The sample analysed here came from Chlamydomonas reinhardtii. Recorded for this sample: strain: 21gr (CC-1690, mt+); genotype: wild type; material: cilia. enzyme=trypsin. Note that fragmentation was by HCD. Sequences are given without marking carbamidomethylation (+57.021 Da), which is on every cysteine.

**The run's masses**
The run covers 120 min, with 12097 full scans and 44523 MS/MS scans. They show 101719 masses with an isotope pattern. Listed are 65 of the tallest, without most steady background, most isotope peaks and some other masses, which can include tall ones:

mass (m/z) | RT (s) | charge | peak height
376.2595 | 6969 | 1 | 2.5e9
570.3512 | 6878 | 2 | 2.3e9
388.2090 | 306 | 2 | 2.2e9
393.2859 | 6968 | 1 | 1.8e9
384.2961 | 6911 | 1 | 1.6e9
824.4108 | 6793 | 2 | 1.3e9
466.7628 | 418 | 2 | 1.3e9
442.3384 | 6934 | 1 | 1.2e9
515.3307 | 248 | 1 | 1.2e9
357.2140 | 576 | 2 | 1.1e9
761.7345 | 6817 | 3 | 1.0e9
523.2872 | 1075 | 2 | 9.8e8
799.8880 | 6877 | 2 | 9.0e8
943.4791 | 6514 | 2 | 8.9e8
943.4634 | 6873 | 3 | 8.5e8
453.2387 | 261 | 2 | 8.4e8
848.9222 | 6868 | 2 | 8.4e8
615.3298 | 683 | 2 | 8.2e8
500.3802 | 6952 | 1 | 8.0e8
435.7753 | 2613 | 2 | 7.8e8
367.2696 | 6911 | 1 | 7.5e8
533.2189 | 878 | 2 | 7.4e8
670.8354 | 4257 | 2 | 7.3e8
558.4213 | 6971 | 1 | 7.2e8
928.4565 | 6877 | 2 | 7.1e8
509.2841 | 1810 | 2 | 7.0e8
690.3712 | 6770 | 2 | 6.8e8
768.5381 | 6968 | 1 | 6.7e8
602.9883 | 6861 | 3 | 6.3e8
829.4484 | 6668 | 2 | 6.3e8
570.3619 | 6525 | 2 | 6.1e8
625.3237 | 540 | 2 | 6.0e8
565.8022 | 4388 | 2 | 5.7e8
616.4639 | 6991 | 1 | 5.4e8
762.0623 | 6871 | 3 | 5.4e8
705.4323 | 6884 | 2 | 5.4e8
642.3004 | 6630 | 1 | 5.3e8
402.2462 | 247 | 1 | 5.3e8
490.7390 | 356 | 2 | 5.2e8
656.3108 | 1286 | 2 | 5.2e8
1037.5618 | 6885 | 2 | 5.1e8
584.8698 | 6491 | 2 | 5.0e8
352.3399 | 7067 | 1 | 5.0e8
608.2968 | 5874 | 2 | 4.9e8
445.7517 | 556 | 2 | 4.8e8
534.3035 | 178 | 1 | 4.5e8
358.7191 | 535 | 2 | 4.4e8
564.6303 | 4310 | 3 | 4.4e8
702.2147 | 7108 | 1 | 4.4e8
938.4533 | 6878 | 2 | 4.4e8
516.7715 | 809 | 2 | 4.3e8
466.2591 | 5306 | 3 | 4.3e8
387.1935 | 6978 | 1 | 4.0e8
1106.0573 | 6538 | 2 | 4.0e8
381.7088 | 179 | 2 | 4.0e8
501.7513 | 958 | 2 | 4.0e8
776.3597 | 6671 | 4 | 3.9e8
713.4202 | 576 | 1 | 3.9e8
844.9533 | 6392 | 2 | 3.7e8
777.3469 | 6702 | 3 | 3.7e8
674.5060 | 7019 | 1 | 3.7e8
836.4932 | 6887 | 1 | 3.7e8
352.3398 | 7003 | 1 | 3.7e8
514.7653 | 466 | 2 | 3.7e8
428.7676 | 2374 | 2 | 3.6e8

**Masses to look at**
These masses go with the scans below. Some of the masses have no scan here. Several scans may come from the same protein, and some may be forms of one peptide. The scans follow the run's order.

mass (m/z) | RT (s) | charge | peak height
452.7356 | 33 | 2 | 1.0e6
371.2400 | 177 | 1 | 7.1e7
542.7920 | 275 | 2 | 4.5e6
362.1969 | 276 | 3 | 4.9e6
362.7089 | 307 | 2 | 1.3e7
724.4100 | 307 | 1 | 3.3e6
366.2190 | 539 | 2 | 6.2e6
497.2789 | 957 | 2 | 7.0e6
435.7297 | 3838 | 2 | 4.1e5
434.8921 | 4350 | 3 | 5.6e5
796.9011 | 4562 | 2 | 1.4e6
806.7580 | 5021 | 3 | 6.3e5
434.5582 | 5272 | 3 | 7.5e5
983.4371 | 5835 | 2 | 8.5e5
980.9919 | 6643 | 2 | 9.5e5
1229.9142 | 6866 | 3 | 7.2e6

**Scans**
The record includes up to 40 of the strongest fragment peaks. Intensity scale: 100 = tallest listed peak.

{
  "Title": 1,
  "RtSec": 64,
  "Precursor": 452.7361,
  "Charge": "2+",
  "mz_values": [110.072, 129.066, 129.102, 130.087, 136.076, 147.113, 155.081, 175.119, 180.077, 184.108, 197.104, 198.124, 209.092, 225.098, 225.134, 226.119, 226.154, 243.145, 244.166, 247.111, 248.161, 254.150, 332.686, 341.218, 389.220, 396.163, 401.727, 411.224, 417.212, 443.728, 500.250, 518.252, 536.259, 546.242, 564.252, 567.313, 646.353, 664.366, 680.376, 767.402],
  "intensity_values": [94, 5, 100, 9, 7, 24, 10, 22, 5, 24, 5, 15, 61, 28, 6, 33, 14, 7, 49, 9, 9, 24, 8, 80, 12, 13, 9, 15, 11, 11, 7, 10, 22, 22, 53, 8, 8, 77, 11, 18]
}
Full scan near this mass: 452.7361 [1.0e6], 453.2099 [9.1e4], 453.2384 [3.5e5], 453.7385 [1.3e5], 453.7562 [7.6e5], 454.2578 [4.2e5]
Peptide call: HSGGGPAPPK (0.99)
Source protein: Microtubule-associated protein EB1 (CHLRE_17g741200v5, Q84TR5)
Annotation: 129.102 = y(1)-H2O | 110.072 = immonium H | 341.218 = y(3) | 564.252 = b(7) | 244.166 = y(2) | 226.119 = int. GPA | 225.098 = b(2) | 147.113 = y(1) | 536.259 = a(7) | 546.242 = b(7)-H2O | 767.402 = y(9) | 226.154 = y(2)-H2O | 396.163 = b(5) | 680.376 = y(8) | 443.728 = parent-H2O^2 | 155.081 = int. GP | 247.111 = b(6)^2 | 130.087 = y(1)-NH3 | 197.104 = a(2)

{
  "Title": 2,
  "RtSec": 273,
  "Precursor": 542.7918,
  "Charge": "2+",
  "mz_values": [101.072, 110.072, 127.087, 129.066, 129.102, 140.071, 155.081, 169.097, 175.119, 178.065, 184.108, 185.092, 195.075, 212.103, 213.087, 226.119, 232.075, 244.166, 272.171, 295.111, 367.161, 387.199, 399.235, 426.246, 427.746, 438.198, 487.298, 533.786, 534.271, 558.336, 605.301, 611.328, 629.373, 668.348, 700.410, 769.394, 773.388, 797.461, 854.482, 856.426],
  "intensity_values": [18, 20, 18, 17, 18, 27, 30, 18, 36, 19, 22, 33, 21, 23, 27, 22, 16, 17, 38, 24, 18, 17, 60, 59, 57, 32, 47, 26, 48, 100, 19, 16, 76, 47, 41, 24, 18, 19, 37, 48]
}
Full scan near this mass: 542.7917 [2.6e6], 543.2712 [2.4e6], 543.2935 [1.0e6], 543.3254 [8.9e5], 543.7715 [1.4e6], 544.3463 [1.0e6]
Peptide call: ETGPAAASKPR (0.99)
Source protein: WW domain-containing protein (CHLRE_10g421950v5, A0A2K3D995)
Annotation: 558.336 = y(5) | 629.373 = y(6) | 399.235 = y(8)^2 | 427.746 = y(9)^2 | 487.298 = y(4) | 700.410 = y(7) | 272.171 = y(2) | 854.482 = y(9) | 175.119 = y(1) | 438.198 = b(5)-H2O | 155.081 = int. GP | 213.087 = b(2)-H2O | 533.786 = parent-H2O^2 | 226.119 = int. GPA | 797.461 = y(8) | 169.097 = int. PA | 367.161 = b(4)-H2O | 127.087 = int. GP-CO
Looks chimeric with: QTSTGGQPGPR, 2+, precursor 543.27. Ions: 426.246 = y(4) | 611.328 = y(6) | 668.348 = y(7) | 769.394 = y(8) | 856.426 = y(9)

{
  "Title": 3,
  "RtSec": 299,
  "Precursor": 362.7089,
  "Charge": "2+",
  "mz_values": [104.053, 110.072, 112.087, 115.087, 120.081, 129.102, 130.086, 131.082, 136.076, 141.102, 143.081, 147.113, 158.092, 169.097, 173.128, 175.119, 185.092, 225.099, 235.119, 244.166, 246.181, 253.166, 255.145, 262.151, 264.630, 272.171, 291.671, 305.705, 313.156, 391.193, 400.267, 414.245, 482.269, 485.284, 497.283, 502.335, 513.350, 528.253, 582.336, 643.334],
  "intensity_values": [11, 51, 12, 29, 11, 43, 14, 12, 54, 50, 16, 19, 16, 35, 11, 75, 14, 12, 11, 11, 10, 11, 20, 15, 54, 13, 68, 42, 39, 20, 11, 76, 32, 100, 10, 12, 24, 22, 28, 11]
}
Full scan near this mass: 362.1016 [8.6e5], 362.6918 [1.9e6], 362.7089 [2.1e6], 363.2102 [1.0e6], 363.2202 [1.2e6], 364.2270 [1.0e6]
Peptide call: AAPAAAPR (0.99)
Source protein: Microtubule-associated protein EB1 (CHLRE_17g741200v5, Q84TR5)
Annotation: 485.284 = y(5) | 414.245 = y(4) | 175.119 = y(1) | 291.671 = y(6)^2 | 115.087 = a(2) | 582.336 = y(6) | 255.145 = y(2)-NH3 | 143.081 = b(2) | 158.092 = y(1)-NH3 | 272.171 = y(2) | 112.087 = immonium R-NH3

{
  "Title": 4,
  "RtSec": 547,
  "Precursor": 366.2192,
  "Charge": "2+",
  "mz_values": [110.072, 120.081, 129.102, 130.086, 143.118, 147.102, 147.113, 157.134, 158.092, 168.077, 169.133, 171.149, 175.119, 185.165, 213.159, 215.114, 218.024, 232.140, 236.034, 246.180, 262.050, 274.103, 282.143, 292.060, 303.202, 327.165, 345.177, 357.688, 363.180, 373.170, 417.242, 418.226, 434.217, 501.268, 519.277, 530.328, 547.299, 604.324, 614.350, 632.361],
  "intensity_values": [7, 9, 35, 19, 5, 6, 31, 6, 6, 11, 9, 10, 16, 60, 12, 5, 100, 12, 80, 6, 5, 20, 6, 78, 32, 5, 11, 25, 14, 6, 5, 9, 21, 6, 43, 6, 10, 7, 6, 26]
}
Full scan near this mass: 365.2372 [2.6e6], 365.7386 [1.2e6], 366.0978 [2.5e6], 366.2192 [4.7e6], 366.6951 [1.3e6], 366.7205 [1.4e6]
Peptide call: VGSELVK (0.75); else anything else (0.25)
Source protein: N-acetyltransferase domain-containing protein (CHLRE_14g623800v5, A0A2K3CY59), if the peptide is right
Annotation: 129.102 = a(2) | 147.113 = y(1) | 632.361 = y(6) | 130.086 = y(1)-NH3 | 345.177 = a(4) | 373.170 = b(4) | 614.350 = y(6)-H2O | 246.180 = y(2)
Looks chimeric with: QGLAMGR, 2+, precursor 366.70. Ions: 175.119 = y(1) | 232.140 = y(2) | 363.180 = y(3) | 434.217 = y(4) | 547.299 = y(5) | 604.324 = y(6)

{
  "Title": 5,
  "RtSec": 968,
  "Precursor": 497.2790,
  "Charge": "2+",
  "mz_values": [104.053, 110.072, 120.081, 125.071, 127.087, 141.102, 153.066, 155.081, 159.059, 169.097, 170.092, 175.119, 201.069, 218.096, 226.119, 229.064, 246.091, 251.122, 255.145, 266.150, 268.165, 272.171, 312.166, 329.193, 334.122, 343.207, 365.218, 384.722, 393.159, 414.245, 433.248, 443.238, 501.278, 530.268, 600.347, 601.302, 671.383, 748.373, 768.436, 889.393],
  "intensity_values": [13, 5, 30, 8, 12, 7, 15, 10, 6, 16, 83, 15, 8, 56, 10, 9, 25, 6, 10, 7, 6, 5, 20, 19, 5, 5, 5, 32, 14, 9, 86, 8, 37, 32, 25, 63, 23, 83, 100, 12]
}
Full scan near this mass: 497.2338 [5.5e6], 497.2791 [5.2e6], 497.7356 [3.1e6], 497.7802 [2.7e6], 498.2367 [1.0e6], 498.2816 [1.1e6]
Peptide call: AGPPAVSAAPR (0.99)
Source protein: Microtubule-associated protein EB1 (CHLRE_17g741200v5, Q84TR5)
Annotation: 768.436 = y(8) | 433.248 = y(9)^2 | 501.278 = y(5) | 384.722 = y(8)^2 | 600.347 = y(6) | 671.383 = y(7) | 175.119 = y(1) | 226.119 = b(3) | 255.145 = y(2)-NH3 | 414.245 = y(4) | 266.150 = int. PPA | 268.165 = int. PAV | 365.218 = int. PPAV | 343.207 = y(3) | 272.171 = y(2)
Looks chimeric with: NMFASNPGR, 2+, precursor 497.23. Ions: 246.091 = b(2) | 329.193 = y(3) | 393.159 = b(3) | 443.238 = y(4) | 530.268 = y(5) | 601.302 = y(6) | 748.373 = y(7)

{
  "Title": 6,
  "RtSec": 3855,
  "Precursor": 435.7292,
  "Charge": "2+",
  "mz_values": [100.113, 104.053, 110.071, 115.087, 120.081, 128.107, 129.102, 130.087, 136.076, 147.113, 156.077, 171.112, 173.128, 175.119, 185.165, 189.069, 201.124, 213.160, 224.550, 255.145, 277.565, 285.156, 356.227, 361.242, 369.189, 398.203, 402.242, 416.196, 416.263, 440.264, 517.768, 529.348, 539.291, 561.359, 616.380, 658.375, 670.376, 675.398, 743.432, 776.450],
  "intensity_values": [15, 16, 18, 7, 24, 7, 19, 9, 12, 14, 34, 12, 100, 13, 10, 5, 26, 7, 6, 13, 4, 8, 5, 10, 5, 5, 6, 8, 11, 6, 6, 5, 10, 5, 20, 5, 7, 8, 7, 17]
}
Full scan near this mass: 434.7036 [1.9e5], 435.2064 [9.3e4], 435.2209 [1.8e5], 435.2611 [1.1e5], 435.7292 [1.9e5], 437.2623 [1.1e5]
Peptide call: SLMGLNVH (0.98)
Source protein: WW domain-containing protein (CHLRE_10g421950v5, A0A2K3D995)
Annotation: 173.128 = a(2) | 156.077 = y(1) | 201.124 = b(2) | 110.071 = immonium H | 104.053 = immonium M | 255.145 = y(2) | 171.112 = int. GL | 539.291 = y(5) | 285.156 = int. GLN | 416.196 = int. MGLN | 369.189 = y(3) | 189.069 = int. MG

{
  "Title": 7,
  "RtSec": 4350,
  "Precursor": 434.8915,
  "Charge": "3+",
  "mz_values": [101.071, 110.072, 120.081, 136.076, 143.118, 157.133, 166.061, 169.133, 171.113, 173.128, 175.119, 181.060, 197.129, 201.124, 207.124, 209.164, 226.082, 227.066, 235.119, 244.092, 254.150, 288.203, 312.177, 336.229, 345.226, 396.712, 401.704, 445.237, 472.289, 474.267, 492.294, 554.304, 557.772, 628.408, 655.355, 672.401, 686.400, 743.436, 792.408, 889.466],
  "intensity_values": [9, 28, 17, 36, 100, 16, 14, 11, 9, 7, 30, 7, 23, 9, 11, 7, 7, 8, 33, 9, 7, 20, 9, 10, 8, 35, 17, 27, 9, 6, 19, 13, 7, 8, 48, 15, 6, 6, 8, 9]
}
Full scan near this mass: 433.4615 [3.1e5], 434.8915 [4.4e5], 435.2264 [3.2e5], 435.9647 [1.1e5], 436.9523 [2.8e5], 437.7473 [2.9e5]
Peptide call: GLQDPHYFLGR (0.99)
Source protein: Microtubule-associated protein EB1 (CHLRE_17g741200v5, Q84TR5)
Annotation: 143.118 = a(2) | 655.355 = y(5) | 136.076 = immonium Y | 396.712 = y(6)^2 | 235.119 = int. PH | 175.119 = y(1) | 110.072 = immonium H | 445.237 = y(7)^2 | 492.294 = y(4) | 120.081 = immonium F | 207.124 = int. PH-CO | 171.113 = b(2) | 101.071 = immonium Q | 244.092 = int. QD | 889.466 = y(7) | 345.226 = y(3) | 792.408 = y(6) | 557.772 = y(9)-H2O^2

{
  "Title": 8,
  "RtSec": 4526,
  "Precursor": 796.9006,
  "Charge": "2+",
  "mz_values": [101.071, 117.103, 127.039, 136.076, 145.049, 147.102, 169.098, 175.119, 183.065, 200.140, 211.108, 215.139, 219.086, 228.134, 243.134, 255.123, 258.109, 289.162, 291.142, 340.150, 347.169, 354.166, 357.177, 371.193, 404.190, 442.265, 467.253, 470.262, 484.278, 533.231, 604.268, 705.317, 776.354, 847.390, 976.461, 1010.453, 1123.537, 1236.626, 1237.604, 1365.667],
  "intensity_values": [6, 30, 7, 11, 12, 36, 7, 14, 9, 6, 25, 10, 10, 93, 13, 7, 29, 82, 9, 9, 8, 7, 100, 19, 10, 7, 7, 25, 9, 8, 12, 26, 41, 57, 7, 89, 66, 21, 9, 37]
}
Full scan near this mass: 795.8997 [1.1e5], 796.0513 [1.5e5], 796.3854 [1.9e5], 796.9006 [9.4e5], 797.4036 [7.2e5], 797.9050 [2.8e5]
Peptide call: VQEILYAATAEDGGR (0.99)
Source protein: Microtubule-associated protein EB1 (CHLRE_17g741200v5, Q84TR5)
Annotation: 357.177 = b(3) | 228.134 = b(2) | 1010.453 = y(10) | 289.162 = y(3) | 1123.537 = y(11) | 847.390 = y(9) | 776.354 = y(8) | 1365.667 = y(13) | 258.109 = int. QE | 705.317 = y(7) | 211.108 = b(2)-NH3 | 470.262 = b(4) | 1236.626 = y(12) | 371.193 = int. QEI | 175.119 = y(1) | 243.134 = int. EI | 604.268 = y(6) | 136.076 = immonium Y | 404.190 = y(4) | 215.139 = int. EI-CO | 484.278 = int. QEIL | 340.150 = b(3)-NH3 | 533.231 = y(5) | 442.265 = a(4) | 200.140 = a(2) | 101.071 = immonium Q

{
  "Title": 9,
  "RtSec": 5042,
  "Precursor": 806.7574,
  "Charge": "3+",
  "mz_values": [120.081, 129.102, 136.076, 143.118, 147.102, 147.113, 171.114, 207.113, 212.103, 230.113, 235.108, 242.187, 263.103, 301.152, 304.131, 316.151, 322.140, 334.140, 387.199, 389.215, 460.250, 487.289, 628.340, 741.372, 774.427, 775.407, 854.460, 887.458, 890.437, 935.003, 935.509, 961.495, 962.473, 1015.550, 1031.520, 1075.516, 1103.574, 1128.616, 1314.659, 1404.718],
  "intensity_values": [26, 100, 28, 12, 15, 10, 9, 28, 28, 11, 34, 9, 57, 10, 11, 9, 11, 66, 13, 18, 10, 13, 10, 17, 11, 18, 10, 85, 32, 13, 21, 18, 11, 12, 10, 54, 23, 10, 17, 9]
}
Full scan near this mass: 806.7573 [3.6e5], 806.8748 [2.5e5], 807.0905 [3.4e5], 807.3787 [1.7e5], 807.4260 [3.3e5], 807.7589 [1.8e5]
Peptide call: YASLDPDKDTLALKPTSAAAGAGGK (0.90)
Source protein: WW domain-containing protein (CHLRE_10g421950v5, A0A2K3D995)
Annotation: 129.102 = y(1)-H2O | 887.458 = y(11) | 235.108 = b(2) | 890.437 = b(8) | 207.113 = a(2) | 136.076 = immonium Y | 212.103 = int. SAA-H2O | 935.509 = y(20)^2 13C | 389.215 = y(5) | 387.199 = y(10)-NH3^2 | 935.003 = y(20)^2 | 1015.550 = y(12) | 304.131 = b(3)-H2O | 230.113 = int. SAA | 322.140 = b(3) | 147.113 = y(1) | 301.152 = int. SAAA | 460.250 = y(6) | 316.151 = int. SLD

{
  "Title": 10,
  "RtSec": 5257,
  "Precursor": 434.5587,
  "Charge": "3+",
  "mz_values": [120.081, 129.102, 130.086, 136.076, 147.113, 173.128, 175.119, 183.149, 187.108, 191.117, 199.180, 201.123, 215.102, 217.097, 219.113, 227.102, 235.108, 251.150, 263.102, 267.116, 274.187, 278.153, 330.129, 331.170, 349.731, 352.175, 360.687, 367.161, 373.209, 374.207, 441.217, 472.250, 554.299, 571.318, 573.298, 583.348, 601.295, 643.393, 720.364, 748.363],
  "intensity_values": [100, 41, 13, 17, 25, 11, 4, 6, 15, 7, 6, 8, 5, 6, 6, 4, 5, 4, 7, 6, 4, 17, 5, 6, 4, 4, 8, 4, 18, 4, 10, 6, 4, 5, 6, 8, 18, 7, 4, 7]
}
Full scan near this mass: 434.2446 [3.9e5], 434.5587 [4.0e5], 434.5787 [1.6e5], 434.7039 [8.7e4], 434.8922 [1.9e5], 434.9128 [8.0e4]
Peptide call: SLRDEFLYMK (0.99)
Source protein: WW domain-containing protein (CHLRE_10g421950v5, A0A2K3D995)
Annotation: 120.081 = immonium F | 129.102 = y(1)-H2O | 147.113 = y(1) | 601.295 = b(5) | 136.076 = immonium Y | 278.153 = y(2) | 130.086 = y(1)-NH3 | 173.128 = a(2) | 441.217 = y(3) | 201.123 = b(2) | 748.363 = b(6) | 573.298 = a(5) | 472.250 = b(4) | 554.299 = y(4) | 720.364 = a(6)

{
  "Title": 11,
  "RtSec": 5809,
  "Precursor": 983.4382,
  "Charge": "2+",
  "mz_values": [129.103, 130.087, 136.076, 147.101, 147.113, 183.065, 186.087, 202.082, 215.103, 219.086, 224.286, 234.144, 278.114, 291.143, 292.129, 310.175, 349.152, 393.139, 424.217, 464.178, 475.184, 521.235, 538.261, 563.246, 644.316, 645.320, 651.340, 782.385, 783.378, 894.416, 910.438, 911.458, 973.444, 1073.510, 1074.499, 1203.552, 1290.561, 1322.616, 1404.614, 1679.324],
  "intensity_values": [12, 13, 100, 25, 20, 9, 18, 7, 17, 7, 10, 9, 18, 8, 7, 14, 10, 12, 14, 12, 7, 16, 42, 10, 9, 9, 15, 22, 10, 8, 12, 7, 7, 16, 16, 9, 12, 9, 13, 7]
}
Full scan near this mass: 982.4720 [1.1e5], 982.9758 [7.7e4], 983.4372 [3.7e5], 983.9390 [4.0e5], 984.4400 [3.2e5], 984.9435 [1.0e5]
Peptide call: VDYNANSEYQMINNYK (0.99)
Source protein: Microtubule-associated protein EB1 (CHLRE_17g741200v5, Q84TR5)
Annotation: 136.076 = immonium Y | 538.261 = y(4) | 782.385 = y(6) | 147.113 = y(1) | 186.087 = int. NA | 278.114 = int. YN | 215.103 = b(2) | 521.235 = y(4)-NH3 | 1073.510 = y(8) | 651.340 = y(5) | 310.175 = y(2) | 424.217 = y(3) | 130.087 = y(1)-NH3 | 464.178 = int. DYNA | 393.139 = int. DYN | 910.438 = y(7) | 129.103 = y(1)-H2O | 349.152 = int. YNA | 563.246 = b(5) | 202.082 = int. NS | 292.129 = int. YQ | 475.184 = b(4)-NH3

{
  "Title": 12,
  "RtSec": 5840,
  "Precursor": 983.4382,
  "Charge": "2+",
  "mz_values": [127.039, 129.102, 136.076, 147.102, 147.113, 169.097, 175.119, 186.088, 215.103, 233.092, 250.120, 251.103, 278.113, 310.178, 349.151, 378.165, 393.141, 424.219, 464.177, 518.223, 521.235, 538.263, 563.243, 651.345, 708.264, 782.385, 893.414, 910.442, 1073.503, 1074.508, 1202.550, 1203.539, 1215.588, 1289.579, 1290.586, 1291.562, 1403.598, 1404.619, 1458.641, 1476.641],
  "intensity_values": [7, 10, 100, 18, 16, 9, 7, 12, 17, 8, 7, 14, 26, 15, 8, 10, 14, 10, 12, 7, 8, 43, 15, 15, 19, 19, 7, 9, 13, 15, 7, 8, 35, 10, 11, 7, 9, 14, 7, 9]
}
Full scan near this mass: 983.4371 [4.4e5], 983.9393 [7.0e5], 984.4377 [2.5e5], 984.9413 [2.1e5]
Same precursor as scan 11. Shared peaks include scan 11's y(1), y(2), y(3), y(4), y(5), y(6), y(7) and y(8).
Peptide call: VDYNANSEYQMINNYK (0.99)
Source protein: Microtubule-associated protein EB1 (CHLRE_17g741200v5, Q84TR5)
Annotation: 136.076 = immonium Y | 538.263 = y(4) | 278.113 = int. YN | 782.385 = y(6) | 215.103 = b(2) | 147.113 = y(1) | 310.178 = y(2) | 1074.508 = y(8) 13C | 563.243 = b(5) | 651.345 = y(5) | 393.141 = int. DYN | 1073.503 = y(8) | 464.177 = int. DYNA | 186.088 = int. NA | 1290.586 = y(10) 13C | 129.102 = y(1)-H2O | 424.219 = y(3) | 1289.579 = y(10) | 378.165 = b(3) | 910.442 = y(7) | 521.235 = y(4)-NH3 | 349.151 = int. YNA | 1202.550 = y(9) | 893.414 = y(7)-NH3 | 250.120 = int. YN-CO

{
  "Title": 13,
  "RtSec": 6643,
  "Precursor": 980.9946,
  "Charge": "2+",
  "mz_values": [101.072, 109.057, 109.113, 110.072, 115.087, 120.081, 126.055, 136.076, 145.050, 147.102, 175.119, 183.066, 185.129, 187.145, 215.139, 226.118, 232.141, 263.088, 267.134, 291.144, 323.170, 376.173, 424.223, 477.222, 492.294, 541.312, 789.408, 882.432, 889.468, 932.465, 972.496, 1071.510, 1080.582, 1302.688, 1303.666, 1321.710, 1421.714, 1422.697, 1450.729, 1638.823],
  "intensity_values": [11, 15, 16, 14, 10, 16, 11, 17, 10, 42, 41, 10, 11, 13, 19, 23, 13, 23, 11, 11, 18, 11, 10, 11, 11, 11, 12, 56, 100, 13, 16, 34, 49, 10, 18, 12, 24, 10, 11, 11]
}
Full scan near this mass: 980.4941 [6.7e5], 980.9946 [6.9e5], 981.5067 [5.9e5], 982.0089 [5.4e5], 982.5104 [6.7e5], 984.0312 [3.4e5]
Peptide call: PPQTSFGLQDPHYFLGR as its M+1 isotope (0.85); else anything else (0.15)
Source protein: Microtubule-associated protein EB1 (CHLRE_17g741200v5, Q84TR5)
Annotation: 889.468 = y(7) | 175.119 = y(1) | 1071.510 = b(10) | 323.170 = b(3) | 136.076 = immonium Y | 120.081 = immonium F | 110.072 = immonium H | 232.141 = y(2) | 101.072 = immonium Q | 492.294 = y(4) | 424.223 = b(4)

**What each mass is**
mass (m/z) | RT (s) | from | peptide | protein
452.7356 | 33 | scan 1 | HSGGGPAPPK | Microtubule-associated protein EB1 (Q84TR5)
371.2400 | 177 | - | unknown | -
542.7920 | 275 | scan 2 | ETGPAAASKPR | WW domain-containing protein (A0A2K3D995)
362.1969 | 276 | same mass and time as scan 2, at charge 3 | ETGPAAASKPR | WW domain-containing protein (A0A2K3D995)
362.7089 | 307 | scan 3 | AAPAAAPR | Microtubule-associated protein EB1 (Q84TR5)
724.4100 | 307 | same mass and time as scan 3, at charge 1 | AAPAAAPR | Microtubule-associated protein EB1 (Q84TR5)
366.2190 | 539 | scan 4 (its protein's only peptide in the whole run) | VGSELVK (uncertain) | N-acetyltransferase domain-containing protein (A0A2K3CY59), if the peptide is right (rests on one peptide)
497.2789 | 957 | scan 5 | AGPPAVSAAPR | Microtubule-associated protein EB1 (Q84TR5)
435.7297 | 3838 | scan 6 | SLMGLNVH | WW domain-containing protein (A0A2K3D995)
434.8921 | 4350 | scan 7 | GLQDPHYFLGR | Microtubule-associated protein EB1 (Q84TR5)
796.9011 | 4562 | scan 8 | VQEILYAATAEDGGR | Microtubule-associated protein EB1 (Q84TR5)
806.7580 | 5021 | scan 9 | YASLDPDKDTLALKPTSAAAGAGGK | WW domain-containing protein (A0A2K3D995)
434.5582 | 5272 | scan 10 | SLRDEFLYMK | WW domain-containing protein (A0A2K3D995)
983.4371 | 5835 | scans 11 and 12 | VDYNANSEYQMINNYK | Microtubule-associated protein EB1 (Q84TR5)
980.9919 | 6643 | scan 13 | PPQTSFGLQDPHYFLGR as its M+1 isotope | Microtubule-associated protein EB1 (Q84TR5)
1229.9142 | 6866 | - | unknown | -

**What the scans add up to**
- Scans 1, 3, 5, 7, 8, 11, 12 and 13: 7 peptides of Microtubule-associated protein EB1 (CHLRE_17g741200v5, Q84TR5). These scans cover residues 2-18, 62-77, 145-154, 160-178 and 242-256 of its 280 residues.
- Scans 2, 6, 9 and 10: 4 peptides of WW domain-containing protein (CHLRE_10g421950v5, A0A2K3D995). These scans cover residues 266-290, 343-350, 441-450 and 664-674 of its 755 residues.